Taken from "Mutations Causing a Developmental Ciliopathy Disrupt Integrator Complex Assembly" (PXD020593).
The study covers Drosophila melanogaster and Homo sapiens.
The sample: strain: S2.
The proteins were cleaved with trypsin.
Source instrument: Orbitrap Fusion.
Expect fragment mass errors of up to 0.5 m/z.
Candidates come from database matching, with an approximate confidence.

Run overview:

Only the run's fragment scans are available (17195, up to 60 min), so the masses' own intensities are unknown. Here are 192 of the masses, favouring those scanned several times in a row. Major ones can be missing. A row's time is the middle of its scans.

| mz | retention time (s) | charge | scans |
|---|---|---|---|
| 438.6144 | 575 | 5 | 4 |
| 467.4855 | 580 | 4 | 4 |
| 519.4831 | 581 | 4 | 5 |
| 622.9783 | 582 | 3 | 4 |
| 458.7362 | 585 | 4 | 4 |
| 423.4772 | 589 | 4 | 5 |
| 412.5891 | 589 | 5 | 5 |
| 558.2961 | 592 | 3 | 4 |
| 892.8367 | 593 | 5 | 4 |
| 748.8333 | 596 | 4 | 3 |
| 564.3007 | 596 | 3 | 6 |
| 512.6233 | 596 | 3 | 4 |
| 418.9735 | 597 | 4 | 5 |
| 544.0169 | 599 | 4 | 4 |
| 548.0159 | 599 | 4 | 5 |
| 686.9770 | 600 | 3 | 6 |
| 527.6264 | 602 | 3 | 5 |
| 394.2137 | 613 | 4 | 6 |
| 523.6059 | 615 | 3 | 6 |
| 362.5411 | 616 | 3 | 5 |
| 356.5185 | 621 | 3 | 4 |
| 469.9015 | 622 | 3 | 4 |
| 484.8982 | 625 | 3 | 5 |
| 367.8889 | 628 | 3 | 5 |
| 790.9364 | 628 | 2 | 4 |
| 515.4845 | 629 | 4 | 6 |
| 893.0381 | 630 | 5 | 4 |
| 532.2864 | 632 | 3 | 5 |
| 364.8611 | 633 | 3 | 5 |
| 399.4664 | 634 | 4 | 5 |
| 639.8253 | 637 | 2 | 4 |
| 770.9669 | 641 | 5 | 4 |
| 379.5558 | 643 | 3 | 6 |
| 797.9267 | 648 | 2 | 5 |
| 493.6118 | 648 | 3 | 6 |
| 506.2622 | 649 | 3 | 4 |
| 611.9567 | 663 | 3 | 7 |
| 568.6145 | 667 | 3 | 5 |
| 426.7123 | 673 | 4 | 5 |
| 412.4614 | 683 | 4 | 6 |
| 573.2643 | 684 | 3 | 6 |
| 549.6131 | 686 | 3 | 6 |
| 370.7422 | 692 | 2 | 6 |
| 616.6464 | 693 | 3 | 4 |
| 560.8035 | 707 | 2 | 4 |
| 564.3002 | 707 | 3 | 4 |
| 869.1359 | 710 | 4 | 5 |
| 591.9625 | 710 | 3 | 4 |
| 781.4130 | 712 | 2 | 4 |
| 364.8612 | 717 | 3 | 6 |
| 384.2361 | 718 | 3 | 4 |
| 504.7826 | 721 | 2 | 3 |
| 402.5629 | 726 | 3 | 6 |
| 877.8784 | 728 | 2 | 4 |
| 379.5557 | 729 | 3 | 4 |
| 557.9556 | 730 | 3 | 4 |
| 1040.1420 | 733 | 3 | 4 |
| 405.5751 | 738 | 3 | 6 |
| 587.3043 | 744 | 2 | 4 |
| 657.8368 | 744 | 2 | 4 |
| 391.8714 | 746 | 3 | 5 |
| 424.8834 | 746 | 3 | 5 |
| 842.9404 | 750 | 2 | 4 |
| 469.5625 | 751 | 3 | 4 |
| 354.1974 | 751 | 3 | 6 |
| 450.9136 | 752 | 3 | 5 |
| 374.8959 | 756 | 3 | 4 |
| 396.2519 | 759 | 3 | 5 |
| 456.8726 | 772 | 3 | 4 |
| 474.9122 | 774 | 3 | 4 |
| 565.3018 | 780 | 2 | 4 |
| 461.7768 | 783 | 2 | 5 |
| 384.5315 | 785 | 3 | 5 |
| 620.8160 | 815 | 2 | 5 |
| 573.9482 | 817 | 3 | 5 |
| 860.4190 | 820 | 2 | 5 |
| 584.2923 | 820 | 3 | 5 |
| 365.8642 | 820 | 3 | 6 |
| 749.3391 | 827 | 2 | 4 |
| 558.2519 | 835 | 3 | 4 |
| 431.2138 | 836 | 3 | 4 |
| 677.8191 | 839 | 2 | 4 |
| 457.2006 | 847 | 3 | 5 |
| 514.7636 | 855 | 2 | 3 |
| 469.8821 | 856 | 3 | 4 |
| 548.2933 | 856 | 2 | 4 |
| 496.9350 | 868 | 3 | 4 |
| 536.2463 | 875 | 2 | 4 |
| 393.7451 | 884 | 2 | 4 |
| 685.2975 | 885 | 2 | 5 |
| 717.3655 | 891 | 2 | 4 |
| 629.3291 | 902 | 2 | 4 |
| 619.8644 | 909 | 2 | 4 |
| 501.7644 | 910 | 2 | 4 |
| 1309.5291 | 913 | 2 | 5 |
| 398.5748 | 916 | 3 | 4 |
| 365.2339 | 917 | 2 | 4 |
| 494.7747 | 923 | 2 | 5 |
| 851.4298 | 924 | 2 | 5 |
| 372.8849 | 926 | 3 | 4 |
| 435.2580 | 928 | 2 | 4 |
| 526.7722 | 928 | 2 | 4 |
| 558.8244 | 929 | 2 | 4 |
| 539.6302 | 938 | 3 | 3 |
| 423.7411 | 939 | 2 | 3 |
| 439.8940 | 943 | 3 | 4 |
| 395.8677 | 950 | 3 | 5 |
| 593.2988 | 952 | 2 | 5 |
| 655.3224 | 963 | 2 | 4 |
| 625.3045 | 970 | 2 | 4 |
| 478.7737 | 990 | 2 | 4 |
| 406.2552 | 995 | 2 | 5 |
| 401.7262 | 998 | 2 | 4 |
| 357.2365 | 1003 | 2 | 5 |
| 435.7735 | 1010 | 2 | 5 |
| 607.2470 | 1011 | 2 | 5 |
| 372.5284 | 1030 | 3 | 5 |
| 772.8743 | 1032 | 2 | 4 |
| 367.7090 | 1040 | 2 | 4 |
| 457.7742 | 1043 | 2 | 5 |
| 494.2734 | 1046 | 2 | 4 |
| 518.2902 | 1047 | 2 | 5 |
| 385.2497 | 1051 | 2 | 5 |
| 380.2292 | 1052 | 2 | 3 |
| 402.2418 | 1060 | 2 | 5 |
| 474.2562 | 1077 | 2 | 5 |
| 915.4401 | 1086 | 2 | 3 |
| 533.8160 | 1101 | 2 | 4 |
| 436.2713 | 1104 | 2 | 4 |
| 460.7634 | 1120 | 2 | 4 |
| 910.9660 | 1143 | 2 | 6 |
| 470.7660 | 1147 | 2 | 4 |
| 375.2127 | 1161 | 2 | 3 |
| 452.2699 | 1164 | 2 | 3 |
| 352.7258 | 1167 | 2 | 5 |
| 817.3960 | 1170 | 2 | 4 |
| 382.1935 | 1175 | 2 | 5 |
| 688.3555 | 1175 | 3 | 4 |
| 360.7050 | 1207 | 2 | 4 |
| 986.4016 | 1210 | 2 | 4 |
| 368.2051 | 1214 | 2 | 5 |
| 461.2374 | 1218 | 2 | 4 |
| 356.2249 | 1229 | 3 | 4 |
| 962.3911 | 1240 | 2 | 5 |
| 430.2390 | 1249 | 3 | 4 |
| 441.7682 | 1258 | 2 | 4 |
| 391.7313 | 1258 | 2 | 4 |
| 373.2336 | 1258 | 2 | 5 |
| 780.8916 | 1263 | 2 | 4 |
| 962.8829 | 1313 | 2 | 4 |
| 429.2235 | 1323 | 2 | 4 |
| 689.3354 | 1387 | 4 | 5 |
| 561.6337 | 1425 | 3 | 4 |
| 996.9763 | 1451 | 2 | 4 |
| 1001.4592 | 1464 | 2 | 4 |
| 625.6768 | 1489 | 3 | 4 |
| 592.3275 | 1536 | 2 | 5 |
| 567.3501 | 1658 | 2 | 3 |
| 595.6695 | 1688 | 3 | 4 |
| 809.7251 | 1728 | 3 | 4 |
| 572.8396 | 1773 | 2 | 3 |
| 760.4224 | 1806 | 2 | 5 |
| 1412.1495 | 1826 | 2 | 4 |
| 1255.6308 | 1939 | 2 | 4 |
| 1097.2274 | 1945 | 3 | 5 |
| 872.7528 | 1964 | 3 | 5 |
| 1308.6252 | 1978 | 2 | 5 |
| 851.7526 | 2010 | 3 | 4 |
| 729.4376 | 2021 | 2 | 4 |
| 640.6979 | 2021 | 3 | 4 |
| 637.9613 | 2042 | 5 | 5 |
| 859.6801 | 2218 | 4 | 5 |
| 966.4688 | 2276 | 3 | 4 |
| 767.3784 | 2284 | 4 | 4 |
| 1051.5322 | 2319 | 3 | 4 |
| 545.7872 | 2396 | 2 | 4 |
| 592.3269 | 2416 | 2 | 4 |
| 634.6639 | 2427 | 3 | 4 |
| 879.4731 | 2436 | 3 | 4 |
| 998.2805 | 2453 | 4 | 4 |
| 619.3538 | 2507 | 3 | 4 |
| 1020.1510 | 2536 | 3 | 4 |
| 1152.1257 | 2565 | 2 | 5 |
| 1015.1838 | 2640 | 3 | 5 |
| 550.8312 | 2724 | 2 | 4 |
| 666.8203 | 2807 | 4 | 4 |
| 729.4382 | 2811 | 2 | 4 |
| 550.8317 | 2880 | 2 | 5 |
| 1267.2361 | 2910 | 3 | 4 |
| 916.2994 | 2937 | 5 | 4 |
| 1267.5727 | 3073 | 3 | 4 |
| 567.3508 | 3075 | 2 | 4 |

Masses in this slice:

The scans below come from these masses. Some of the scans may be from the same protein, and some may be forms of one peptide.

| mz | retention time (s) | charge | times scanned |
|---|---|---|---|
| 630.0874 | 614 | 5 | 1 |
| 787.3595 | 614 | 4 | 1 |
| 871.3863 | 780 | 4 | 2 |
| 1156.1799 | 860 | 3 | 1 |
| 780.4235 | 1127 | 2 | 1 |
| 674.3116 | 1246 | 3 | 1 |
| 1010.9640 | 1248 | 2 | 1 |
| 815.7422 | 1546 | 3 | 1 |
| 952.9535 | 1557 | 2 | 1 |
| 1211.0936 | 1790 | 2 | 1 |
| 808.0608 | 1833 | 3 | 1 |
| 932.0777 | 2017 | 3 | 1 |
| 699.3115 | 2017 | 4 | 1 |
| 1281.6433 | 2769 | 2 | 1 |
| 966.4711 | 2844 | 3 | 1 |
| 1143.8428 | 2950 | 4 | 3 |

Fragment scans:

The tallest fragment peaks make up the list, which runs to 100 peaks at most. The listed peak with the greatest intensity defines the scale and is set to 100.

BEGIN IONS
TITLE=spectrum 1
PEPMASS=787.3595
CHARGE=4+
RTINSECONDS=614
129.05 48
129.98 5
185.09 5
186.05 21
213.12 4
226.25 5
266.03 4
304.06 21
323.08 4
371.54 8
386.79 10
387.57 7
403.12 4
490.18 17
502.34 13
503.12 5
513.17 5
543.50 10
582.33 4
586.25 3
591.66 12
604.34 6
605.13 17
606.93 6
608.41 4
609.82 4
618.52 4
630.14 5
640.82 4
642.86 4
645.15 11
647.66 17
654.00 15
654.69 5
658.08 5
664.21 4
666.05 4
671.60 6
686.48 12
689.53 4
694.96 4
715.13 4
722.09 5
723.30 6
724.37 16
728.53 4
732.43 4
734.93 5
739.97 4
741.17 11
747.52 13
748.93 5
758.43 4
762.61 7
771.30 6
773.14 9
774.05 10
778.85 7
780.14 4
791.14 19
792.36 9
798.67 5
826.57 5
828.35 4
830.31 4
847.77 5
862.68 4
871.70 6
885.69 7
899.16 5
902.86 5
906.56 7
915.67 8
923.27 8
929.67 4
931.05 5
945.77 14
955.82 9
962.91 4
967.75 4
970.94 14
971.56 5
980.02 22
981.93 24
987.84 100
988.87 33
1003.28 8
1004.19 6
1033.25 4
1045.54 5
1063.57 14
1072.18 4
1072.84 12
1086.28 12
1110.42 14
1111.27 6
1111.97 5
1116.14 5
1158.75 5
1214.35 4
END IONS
Ion assignments: 186.05 b2, 266.03 b3-NH3, 304.06 y2, 490.18 y4, 502.34 y8++, 605.13 y5, 791.14 y6, 830.31 b10, 945.77 y16-NH3++ or y16-H2O++, 987.84 y28+++, 1003.28 y8, 1004.19 y8 isotope, 1063.57 b22-H2O++, 1072.84 b22++, 1110.42 y19++
Proposed peptide: GKPPAHAGGGPPSQQQHHSASEPDWDADER 99%

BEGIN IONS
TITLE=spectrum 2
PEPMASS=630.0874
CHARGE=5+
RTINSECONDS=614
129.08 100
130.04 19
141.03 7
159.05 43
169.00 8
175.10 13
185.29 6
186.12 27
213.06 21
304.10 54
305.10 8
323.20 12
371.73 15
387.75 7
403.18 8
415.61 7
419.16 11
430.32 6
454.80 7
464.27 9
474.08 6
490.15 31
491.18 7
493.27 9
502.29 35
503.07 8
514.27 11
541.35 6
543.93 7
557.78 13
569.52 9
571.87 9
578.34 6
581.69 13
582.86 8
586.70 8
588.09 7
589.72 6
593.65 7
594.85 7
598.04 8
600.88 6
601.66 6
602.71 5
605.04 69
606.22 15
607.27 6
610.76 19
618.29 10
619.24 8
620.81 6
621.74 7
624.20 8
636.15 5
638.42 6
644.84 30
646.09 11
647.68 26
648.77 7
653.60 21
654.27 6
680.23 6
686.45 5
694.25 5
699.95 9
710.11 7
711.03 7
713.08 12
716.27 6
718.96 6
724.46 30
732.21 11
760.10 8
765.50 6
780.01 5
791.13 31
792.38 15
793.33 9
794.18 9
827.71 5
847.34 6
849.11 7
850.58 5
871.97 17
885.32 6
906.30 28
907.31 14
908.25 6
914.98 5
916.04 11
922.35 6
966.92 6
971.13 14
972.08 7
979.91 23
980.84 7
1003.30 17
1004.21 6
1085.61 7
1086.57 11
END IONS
The same neutral mass as scan 1, at another charge and at about the same time. The peaks in common include that scan's b2, y2, y4, y5, y6, y8 and y8++.
Ion assignments: 159.05 W immonium, 169.00 b2-NH3, 175.10 y1, 186.12 b2, 304.10 y2, 415.61 b10++, 419.16 y3, 464.27 b11++, 490.15 y4, 491.18 y4 isotope, 502.29 y8++, 605.04 y5, 606.22 y5 isotope, 716.27 b8, 791.13 y6, 885.32 b18++, 906.30 y7, 907.31 y7 isotope, 1003.30 y8, 1004.21 y8 isotope
Proposed peptide: GKPPAHAGGGPPSQQQHHSASEPDWDADER 99%

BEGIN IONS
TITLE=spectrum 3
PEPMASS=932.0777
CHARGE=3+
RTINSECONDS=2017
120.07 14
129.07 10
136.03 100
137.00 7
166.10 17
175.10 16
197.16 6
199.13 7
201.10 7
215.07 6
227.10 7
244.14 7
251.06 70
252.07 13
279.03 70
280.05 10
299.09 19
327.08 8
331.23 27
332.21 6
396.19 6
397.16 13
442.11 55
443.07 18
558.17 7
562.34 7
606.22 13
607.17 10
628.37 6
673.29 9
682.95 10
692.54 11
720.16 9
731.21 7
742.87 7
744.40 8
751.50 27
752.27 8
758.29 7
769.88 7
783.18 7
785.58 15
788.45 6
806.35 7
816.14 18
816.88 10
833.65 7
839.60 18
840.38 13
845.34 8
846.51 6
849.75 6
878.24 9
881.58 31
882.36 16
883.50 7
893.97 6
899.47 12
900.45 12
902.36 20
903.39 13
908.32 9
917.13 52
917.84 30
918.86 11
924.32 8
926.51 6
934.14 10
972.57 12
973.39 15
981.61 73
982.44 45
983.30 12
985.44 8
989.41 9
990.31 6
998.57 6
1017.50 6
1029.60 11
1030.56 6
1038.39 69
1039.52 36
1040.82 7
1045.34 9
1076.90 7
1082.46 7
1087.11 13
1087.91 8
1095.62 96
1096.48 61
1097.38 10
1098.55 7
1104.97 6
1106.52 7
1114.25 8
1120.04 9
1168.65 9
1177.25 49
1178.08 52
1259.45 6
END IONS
Ion assignments: 120.07 F immonium, 136.03 Y immonium, 166.10 y2++, 175.10 y1, 251.06 a2, 279.03 b2, 331.23 y2, 442.11 b3, 443.07 b3 isotope, 562.34 y9++, 606.22 y4, 682.95 y11++, 692.54 y17+++, 720.16 b5, 751.50 y12++, 816.14 y13++, 839.60 y20+++, 881.58 y14++, 917.13 y15++, 972.57 y16-H2O++, 981.61 y16++, 1038.39 y17++, 1095.62 y18++, 1106.52 y9-NH3, 1177.25 y19++
Proposed peptide: DYYYDIEAMEHLQAFIADC[Carbamidomethyl]DRR 99%

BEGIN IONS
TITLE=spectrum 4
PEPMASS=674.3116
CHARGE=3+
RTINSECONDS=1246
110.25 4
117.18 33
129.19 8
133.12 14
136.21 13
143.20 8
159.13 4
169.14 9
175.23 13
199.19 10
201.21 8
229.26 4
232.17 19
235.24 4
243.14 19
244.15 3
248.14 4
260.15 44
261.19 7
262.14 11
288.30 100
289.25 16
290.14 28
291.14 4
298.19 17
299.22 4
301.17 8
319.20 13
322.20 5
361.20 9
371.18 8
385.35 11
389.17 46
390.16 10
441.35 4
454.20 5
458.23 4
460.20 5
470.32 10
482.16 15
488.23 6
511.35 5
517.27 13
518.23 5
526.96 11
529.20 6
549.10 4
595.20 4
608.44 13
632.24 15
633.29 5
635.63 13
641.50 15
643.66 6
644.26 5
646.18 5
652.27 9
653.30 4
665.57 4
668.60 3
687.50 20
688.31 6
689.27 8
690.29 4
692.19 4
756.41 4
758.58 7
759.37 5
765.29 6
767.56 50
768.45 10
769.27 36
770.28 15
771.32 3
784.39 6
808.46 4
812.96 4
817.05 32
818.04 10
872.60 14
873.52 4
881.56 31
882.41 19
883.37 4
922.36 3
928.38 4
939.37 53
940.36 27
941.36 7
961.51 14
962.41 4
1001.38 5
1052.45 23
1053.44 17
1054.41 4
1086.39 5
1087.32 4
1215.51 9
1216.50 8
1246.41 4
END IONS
Ion assignments: 136.21 Y immonium, 175.23 y1, 232.17 a2, 260.15 b2, 288.30 y2, 361.20 a3, 371.18 b3-H2O, 385.35 y6++ or y3-H2O, 389.17 b3, 390.16 b3 isotope, 470.32 y8++, 488.23 b4, 517.27 y4, 518.23 y4 isotope, 526.96 y9++, 608.44 y10++, 632.24 y5, 633.29 y5 isotope, 641.50 y16+++, 687.50 y12++, 767.56 y13++, 769.27 y6, 770.28 y6 isotope, 817.05 y14++, 872.60 y15-H2O++, 881.56 y15++, 939.37 y8, 940.36 y8 isotope, 961.51 y16++, 1052.45 y9, 1053.44 y9 isotope, 1215.51 y10, 1216.50 y10 isotope
Proposed peptide: VC[Carbamidomethyl]EVC[Carbamidomethyl]SAYLGIHDNDIR 99%

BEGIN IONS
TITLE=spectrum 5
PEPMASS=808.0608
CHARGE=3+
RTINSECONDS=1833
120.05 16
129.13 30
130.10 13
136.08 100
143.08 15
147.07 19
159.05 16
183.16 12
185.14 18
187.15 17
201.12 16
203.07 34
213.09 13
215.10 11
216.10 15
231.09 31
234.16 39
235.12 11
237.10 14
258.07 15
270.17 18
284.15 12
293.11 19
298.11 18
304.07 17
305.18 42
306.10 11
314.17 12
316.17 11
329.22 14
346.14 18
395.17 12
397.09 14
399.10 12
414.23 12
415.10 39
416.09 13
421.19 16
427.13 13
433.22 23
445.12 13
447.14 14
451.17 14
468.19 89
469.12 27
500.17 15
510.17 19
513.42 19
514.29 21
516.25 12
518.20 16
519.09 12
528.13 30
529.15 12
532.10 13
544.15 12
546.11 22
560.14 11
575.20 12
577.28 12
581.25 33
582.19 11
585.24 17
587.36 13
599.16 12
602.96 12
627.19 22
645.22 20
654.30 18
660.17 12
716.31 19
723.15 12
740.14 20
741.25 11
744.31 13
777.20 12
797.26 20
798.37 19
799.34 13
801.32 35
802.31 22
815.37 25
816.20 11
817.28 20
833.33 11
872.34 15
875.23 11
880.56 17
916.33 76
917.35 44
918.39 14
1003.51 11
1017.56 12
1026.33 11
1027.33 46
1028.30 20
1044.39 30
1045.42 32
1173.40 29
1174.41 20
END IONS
Ion assignments: 136.08 Y immonium, 147.07 y1, 203.07 a2, 216.10 y2-H2O, 231.09 b2, 234.16 y2, 305.18 y3, 346.14 b3, 415.10 b4-H2O, 416.09 b4-H2O isotope, 451.17 y4-NH3, 468.19 y4, 469.12 y4 isotope, 518.20 a5, 528.13 b5-H2O, 529.15 b5-H2O isotope, 546.11 b5, 581.25 y5, 582.19 y5 isotope, 587.36 y10++, 627.19 b6-H2O, 645.22 b6, 744.31 y6, 801.32 y7, 802.31 y7 isotope, 815.37 b8, 816.20 b8 isotope, 916.33 y8, 917.35 y8 isotope, 1044.39 y9, 1173.40 y10, 1174.41 y10 isotope
Proposed peptide: TEDSIVLGIGTYEQN[Deamidated]GYIYASK 95%

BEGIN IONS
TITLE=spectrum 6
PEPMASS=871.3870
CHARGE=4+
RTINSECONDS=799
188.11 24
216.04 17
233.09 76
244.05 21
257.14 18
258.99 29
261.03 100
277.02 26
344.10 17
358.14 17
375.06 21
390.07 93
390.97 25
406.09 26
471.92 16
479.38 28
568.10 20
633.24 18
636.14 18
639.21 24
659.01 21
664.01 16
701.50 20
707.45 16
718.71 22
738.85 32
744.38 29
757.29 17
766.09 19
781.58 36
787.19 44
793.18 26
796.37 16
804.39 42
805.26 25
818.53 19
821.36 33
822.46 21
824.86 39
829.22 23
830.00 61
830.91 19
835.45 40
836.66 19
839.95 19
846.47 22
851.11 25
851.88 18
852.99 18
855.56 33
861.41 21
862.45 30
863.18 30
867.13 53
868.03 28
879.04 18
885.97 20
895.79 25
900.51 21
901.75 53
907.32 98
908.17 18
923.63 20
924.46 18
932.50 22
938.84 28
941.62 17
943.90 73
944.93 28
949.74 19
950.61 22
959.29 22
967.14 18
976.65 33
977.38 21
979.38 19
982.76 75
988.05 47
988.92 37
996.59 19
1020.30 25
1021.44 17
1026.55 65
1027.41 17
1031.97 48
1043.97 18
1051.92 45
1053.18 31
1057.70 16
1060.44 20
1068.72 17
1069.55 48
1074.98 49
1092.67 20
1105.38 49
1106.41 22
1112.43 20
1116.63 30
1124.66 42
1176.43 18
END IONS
Ion assignments: 233.09 a2, 261.03 b2, 358.14 y3-NH3, 375.06 y3, 390.07 b3, 390.97 b3 isotope, 636.14 b5, 804.39 y13++ or y7-NH3, 821.36 y7, 822.46 y7 isotope, 835.45 y20+++, 851.11 b7, 867.13 p-H2O++++, 907.32 y22+++ or b22+++, 932.50 y15++, 979.38 b8, 996.59 y16++, 1031.97 y25+++, 1060.44 y17++, 1074.98 y26+++, 1124.66 y18++
Proposed peptide: MEEMDQSQQQQQQQQHQQQQHGEIM[Oxidation]LSR 98%

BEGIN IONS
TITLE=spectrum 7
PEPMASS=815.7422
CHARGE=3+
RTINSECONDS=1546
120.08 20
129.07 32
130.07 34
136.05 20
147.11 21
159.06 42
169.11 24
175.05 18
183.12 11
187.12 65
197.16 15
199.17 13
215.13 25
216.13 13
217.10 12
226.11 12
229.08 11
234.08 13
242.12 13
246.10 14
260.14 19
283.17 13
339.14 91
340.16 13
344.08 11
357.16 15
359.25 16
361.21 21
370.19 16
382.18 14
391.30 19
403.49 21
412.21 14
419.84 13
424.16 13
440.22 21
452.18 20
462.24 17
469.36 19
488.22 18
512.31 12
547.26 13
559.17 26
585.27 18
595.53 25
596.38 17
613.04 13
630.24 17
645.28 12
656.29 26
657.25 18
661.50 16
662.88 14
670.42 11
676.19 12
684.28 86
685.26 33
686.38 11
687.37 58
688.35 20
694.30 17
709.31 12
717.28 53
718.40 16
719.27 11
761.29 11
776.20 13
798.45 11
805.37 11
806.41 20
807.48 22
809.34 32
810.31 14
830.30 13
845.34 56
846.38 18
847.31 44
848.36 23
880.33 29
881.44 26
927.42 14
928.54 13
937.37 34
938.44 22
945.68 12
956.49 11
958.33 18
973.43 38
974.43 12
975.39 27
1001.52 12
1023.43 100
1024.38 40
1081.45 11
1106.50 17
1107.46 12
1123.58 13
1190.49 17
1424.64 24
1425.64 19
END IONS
Ion assignments: 129.07 y1-H2O, 130.07 b2++ or y1-NH3, 147.11 y1, 159.06 W immonium, 242.12 y2-H2O, 260.14 y2, 339.14 b3-H2O, 344.08 y3-NH3 or y6++, 357.16 b3, 361.21 y3, 391.30 b7++, 424.16 y7++, 462.24 y4, 469.36 b9++, 488.22 y8++, 585.27 b5, 656.29 a6, 670.42 b12++, 684.28 b6, 685.26 b6 isotope, 687.37 y6, 688.35 y6 isotope, 830.30 y7-NH3, 847.31 y7, 848.36 y7 isotope, 880.33 b8 or b15++, 937.37 b9, 938.44 b9 isotope, 958.33 y8-NH3, 975.39 y8, 1106.50 y9, 1107.46 y9 isotope, 1123.58 b10
Proposed peptide: TRVPMVPVGWSEMQC[Carbamidomethyl]PQTTIK 99%

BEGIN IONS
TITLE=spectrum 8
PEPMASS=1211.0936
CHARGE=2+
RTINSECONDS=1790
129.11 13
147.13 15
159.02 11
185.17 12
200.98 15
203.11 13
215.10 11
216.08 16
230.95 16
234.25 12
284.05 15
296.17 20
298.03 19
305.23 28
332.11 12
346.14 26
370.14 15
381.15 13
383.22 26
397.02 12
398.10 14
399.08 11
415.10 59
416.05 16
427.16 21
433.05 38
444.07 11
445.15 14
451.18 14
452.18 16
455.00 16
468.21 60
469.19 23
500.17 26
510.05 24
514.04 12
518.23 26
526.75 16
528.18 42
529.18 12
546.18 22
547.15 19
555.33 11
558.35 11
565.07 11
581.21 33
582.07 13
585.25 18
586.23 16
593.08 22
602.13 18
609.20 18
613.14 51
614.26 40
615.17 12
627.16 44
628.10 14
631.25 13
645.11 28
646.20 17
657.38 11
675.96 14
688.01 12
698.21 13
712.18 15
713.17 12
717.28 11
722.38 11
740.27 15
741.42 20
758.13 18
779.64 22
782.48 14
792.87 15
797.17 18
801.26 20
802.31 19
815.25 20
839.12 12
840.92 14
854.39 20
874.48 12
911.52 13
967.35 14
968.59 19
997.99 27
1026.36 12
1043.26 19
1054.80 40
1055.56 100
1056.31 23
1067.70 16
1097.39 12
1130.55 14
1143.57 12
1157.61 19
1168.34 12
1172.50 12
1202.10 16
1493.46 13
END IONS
Against scan 5, the neutral mass is about 0.99 Da lighter. The peaks in common include that scan's b6, b8, y1, y2, y3, y4, y5 and y7.
Ion assignments: 129.11 y1-H2O, 147.13 y1, 203.11 a2, 216.08 y2-H2O, 230.95 b2, 234.25 y2, 305.23 y3, 346.14 b3, 415.10 b4-H2O, 416.05 b4-H2O isotope, 433.05 b4, 451.18 y4-NH3, 468.21 y4, 469.19 y4 isotope, 518.23 a5, 528.18 b5-H2O, 529.18 b5-H2O isotope, 546.18 b5, 581.21 y5, 582.07 y5 isotope, 627.16 b6-H2O, 628.10 b6-H2O isotope, 645.11 b6, 740.27 b7-H2O, 758.13 b7, 801.26 y7, 815.25 b8, 967.35 b10-H2O, 1043.26 y9, 1172.50 y10, 1202.10 p-H2O++, 1493.46 y13
Proposed peptide: TEDSIVLGIGTYEQNGYIYASK 99%

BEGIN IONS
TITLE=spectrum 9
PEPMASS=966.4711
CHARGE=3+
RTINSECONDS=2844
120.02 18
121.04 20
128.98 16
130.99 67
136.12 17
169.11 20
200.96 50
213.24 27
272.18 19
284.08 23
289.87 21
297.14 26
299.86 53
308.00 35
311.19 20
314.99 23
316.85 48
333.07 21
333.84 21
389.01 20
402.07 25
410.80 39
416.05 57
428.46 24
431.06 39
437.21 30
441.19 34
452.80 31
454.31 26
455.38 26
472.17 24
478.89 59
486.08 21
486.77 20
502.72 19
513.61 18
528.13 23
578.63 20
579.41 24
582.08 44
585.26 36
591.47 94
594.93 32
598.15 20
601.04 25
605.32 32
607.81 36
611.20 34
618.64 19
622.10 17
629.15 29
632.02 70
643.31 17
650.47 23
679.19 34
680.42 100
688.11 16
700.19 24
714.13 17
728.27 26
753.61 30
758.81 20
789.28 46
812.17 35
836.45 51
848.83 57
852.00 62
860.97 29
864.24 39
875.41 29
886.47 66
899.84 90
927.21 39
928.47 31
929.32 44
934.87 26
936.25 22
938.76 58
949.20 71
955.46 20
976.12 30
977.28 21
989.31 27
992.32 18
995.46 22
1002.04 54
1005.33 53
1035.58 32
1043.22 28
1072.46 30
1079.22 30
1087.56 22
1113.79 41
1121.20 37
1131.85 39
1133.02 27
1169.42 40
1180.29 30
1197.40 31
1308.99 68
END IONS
Ion assignments: no ion series assigned
Proposed peptide: unidentified

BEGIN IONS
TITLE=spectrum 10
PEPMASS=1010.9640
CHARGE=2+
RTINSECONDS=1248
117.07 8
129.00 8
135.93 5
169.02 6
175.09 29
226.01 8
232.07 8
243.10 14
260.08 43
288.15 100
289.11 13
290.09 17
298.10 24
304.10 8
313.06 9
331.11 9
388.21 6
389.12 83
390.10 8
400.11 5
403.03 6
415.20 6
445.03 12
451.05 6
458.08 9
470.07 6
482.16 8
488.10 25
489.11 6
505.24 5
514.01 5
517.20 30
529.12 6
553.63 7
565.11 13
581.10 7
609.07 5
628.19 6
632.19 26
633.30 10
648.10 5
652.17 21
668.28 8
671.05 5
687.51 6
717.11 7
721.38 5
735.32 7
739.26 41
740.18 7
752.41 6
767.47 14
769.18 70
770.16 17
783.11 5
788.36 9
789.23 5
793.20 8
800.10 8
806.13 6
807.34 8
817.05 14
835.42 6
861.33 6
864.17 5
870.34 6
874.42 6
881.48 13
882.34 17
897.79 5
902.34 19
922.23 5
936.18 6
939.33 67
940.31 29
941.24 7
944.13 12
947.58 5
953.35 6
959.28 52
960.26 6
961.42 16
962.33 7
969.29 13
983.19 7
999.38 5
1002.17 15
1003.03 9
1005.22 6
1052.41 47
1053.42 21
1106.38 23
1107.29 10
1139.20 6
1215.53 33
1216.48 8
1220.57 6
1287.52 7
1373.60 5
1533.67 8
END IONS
Same neutral mass as scan 4, at another charge and at about the same time. The peaks in common include that scan's y6, y8, y9, y10, y13++, y14++, y15++ and y16++.
Ion assignments: 135.93 Y immonium, 175.09 y1, 232.07 a2, 260.08 b2, 288.15 y2, 389.12 b3, 390.10 b3 isotope, 403.03 y3, 488.10 b4, 489.11 b4 isotope, 517.20 y4, 632.19 y5, 633.30 y5 isotope, 648.10 b5, 717.11 b6-H2O, 735.32 b6, 767.47 y13++, 769.18 y6, 770.16 y6 isotope, 788.36 b7-H2O, 806.13 b7, 817.05 y14++, 881.48 y15++, 882.34 y7, 939.33 y8, 940.31 y8 isotope, 961.42 y16++, 969.29 b8, 1002.17 p-H2O++, 1052.41 y9, 1053.42 y9 isotope, 1215.53 y10, 1216.48 y10 isotope, 1373.60 y12, 1533.67 y13
Proposed peptide: VC[Carbamidomethyl]EVC[Carbamidomethyl]SAYLGIHDNDIR 99%

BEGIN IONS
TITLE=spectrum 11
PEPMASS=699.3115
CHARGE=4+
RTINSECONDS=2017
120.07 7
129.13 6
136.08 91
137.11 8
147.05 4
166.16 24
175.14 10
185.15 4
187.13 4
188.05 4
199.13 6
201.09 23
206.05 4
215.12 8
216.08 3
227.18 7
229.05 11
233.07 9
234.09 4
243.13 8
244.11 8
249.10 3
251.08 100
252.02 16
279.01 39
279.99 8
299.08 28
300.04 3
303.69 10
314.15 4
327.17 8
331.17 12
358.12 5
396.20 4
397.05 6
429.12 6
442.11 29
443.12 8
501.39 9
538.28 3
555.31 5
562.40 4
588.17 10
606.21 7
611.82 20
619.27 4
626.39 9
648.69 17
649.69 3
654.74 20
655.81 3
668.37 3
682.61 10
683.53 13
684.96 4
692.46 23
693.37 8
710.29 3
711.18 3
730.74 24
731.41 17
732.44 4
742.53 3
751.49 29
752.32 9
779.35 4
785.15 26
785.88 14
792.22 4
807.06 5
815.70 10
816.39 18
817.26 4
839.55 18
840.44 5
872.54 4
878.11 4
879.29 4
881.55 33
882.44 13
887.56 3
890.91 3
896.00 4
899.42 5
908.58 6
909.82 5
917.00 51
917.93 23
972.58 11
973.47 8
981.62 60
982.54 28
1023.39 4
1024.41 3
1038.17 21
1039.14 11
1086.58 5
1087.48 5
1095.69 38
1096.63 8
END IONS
Same neutral mass as scan 3, at another charge and at about the same time. Shared peaks include scan 3's y4, y12++, y14++, y15++, y16++, y17++, y18++ and y20+++.
Ion assignments: 120.07 F immonium, 136.08 Y immonium, 166.16 y2++, 175.14 y1, 251.08 a2, 279.01 b2, 314.15 y2-NH3, 331.17 y2, 442.11 b3, 443.12 b3 isotope, 501.39 y12+++, 606.21 y4, 611.82 y15+++, 626.39 y10++, 751.49 y12++, 785.15 y19+++, 792.22 y6, 839.55 y20+++, 881.55 y14++, 917.00 y15++, 972.58 y16-H2O++, 981.62 y16++, 1038.17 y17++, 1095.69 y18++
Proposed peptide: DYYYDIEAMEHLQAFIADC[Carbamidomethyl]DRR 99%

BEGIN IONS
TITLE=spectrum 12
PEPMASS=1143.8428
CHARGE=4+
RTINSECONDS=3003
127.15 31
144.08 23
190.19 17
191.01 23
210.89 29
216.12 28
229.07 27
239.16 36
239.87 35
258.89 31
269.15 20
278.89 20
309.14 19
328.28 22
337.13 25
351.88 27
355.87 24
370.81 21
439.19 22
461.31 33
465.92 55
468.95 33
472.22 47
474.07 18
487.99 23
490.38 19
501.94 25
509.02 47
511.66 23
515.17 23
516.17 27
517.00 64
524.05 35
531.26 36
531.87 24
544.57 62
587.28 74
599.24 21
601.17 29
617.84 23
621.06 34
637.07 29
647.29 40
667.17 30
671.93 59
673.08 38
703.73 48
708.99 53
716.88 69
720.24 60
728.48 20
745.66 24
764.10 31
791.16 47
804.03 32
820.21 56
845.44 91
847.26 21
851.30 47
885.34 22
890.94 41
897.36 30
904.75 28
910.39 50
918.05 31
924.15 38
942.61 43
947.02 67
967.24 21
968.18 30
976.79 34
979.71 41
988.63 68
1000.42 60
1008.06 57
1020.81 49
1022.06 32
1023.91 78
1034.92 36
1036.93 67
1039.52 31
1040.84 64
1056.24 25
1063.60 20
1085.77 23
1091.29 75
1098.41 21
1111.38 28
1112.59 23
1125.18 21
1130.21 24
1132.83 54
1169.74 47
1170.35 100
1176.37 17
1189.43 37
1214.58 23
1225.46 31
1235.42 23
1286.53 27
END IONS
Ion assignments: no ion series assigned
Proposed peptide: no confident match

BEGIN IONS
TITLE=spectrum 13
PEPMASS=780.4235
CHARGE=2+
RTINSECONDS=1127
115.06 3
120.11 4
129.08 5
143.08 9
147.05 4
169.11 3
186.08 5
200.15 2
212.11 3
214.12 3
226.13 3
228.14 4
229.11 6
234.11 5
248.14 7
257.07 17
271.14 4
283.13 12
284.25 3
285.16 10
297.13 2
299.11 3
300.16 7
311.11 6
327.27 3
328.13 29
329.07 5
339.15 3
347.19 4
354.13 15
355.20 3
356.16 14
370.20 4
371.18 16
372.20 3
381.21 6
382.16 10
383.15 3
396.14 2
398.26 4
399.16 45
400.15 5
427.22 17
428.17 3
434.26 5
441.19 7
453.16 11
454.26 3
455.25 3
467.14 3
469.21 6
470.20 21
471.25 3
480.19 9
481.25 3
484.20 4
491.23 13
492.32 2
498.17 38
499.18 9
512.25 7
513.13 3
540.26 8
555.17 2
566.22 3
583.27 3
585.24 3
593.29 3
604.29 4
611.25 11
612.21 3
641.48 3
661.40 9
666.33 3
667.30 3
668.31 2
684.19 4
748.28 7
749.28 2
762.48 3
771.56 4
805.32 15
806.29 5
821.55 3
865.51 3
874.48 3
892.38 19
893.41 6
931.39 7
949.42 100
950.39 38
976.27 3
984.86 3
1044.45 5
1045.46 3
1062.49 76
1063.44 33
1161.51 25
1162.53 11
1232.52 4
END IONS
Ion assignments: 115.06 a2, 129.08 y1-H2O, 143.08 b2, 147.05 y1, 186.08 a3, 214.12 b3, 248.14 y2, 271.14 b4, 300.16 a5, 328.13 b5, 347.19 y3, 371.18 a6, 399.16 b6, 400.15 b6 isotope, 434.26 y4, 470.20 a7, 480.19 b7-H2O, 481.25 b7-H2O isotope, 491.23 y5, 492.32 y5 isotope, 498.17 b7, 499.18 b7 isotope, 583.27 a8, 593.29 b8-H2O, 604.29 y6, 611.25 b8, 612.21 b8 isotope, 661.40 y7, 668.31 b9, 748.28 y8, 749.28 y8 isotope, 805.32 y9, 806.29 y9 isotope, 874.48 y10-H2O, 892.38 y10, 893.41 y10 isotope, 931.39 y11-H2O, 949.42 y11, 950.39 y11 isotope, 1044.45 y12-H2O, 1062.49 y12, 1063.44 y12 isotope, 1161.51 y13, 1162.53 y13 isotope, 1232.52 y14
Proposed peptide: AAAGGAVIGSGSGLGSVTK 99%

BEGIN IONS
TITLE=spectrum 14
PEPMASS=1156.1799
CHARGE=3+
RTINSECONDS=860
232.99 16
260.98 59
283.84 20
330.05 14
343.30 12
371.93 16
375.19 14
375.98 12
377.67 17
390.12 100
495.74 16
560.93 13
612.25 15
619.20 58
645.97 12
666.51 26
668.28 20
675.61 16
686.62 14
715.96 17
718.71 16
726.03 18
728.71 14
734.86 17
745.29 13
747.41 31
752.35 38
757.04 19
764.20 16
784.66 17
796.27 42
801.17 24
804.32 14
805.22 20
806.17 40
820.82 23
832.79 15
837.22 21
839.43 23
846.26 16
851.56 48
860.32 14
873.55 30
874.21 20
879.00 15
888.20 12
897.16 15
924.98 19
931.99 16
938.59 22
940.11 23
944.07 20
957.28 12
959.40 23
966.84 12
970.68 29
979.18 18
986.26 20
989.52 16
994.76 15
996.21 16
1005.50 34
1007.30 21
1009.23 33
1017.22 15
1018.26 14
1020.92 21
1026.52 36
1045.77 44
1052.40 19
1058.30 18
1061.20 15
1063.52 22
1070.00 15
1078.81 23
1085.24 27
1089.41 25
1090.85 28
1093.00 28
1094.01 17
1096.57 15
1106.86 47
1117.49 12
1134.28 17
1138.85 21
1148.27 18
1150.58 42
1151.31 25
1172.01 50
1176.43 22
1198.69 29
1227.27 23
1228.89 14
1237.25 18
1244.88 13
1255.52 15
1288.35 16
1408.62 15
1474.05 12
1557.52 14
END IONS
Compared with scan 6, this peptide measures about 16.00 Da lighter. The peaks in common include that scan's b2, b3 and y3. Moved by the same mass, divided by the ion's charge: scan 6's y7 to 805.22, y25+++ to 1026.52.
Ion assignments: 260.98 b2, 375.19 y3, 390.12 b3, 619.20 y5, 764.20 b6, 796.27 y13++, 805.22 y7, 851.56 y14-H2O++ or b7, 860.32 y14++, 938.59 b15++, 1026.52 y25+++, 1052.40 y17++ or y9-H2O, 1089.41 b9-H2O, 1150.58 p-H2O+++, 1198.69 y10, 1244.88 y20++, 1474.05 y24++
Proposed peptide: MEEMDQSQQQQQQQQHQQQQHGEIMLSR 99%

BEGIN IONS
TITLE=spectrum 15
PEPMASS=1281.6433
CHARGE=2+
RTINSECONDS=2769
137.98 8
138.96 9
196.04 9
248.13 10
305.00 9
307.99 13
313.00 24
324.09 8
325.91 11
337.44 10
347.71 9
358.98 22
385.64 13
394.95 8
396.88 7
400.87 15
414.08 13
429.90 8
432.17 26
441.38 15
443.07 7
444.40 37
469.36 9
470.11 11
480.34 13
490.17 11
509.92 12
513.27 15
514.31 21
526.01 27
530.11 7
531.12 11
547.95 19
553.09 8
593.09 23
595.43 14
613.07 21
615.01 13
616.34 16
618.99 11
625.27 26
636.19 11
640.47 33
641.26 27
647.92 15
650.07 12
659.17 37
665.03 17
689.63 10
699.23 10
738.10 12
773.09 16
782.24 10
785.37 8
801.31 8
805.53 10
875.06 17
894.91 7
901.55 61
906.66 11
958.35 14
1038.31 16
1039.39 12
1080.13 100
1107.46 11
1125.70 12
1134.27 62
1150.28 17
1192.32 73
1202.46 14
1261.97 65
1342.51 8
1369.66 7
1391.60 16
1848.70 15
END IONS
Ion assignments: no ion series assigned
Proposed peptide: no confident match

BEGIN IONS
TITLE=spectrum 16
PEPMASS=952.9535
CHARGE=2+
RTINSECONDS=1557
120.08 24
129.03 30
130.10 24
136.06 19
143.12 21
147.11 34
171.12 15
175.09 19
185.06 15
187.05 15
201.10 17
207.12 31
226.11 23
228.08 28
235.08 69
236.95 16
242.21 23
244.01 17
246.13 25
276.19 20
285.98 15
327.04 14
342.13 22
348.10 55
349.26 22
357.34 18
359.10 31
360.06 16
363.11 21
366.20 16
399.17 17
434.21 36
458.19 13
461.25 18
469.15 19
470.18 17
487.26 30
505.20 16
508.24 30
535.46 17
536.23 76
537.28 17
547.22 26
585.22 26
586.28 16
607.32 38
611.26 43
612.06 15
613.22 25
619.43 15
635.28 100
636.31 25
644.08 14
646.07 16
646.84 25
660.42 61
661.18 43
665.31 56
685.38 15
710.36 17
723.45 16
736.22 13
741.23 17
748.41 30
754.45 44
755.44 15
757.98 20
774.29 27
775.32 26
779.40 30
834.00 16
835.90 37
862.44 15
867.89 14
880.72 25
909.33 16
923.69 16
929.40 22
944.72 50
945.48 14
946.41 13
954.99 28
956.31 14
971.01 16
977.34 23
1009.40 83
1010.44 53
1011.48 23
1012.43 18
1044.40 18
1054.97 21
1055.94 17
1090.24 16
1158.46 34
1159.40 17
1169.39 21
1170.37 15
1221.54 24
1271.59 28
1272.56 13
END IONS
Ion assignments: 120.08 F immonium, 175.09 y1, 207.12 a2, 235.08 b2, 276.19 y2, 348.10 b3, 363.11 y3, 434.21 y4, 461.25 b4, 547.22 y5, 585.22 y10++, 660.42 y6, 665.31 y11++, 736.22 b6, 779.40 y13++, 835.90 y14++, 1009.40 y9, 1010.44 y9 isotope
Proposed peptide: SFLLDC[Carbamidomethyl]C[Carbamidomethyl]PHDILASTR 99%

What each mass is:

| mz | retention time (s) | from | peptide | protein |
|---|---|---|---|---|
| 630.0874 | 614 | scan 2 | GKPPAHAGGGPPSQQQHHSASEPDWDADER | Flacc |
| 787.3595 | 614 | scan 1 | GKPPAHAGGGPPSQQQHHSASEPDWDADER | Flacc |
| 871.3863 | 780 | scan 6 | MEEMDQSQQQQQQQQHQQQQHGEIM[Oxidation]LSR | srp |
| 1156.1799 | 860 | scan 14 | MEEMDQSQQQQQQQQHQQQQHGEIMLSR | srp |
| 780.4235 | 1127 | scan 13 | AAAGGAVIGSGSGLGSVTK | srp |
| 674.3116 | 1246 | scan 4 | VC[Carbamidomethyl]EVC[Carbamidomethyl]SAYLGIHDNDIR | Alsin2 |
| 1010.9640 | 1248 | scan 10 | VC[Carbamidomethyl]EVC[Carbamidomethyl]SAYLGIHDNDIR | Alsin2 |
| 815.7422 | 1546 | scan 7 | TRVPMVPVGWSEMQC[Carbamidomethyl]PQTTIK | Csl4 |
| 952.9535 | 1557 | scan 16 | SFLLDC[Carbamidomethyl]C[Carbamidomethyl]PHDILASTR | Alsin2 |
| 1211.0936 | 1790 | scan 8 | TEDSIVLGIGTYEQNGYIYASK | Csl4 |
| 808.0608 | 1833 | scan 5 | TEDSIVLGIGTYEQN[Deamidated]GYIYASK | Csl4 |
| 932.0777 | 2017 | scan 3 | DYYYDIEAMEHLQAFIADC[Carbamidomethyl]DRR | Alsin2 |
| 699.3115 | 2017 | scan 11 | DYYYDIEAMEHLQAFIADC[Carbamidomethyl]DRR | Alsin2 |
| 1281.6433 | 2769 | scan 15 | no label | - |
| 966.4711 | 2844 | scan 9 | no label | - |
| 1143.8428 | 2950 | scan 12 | no label | - |

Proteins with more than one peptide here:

- Scans 3, 4, 10, 11 and 16: 3 peptides of Putative RNA-binding protein Alsin2 (Alsin2, Q9VVI1). These scans cover residues 43-58, 84-105 and 194-210 of its 420 residues.
- Scans 5, 7 and 8: 2 peptides of Csl4 (Csl4, Q9VKJ4). These scans cover residues 20-41 and 166-186 of its 204 residues.
- Scans 6, 13 and 14: 2 peptides of Box A-binding factor (srp, P52172). These scans cover residues 11-29 and 1180-1207 of its 1264 residues.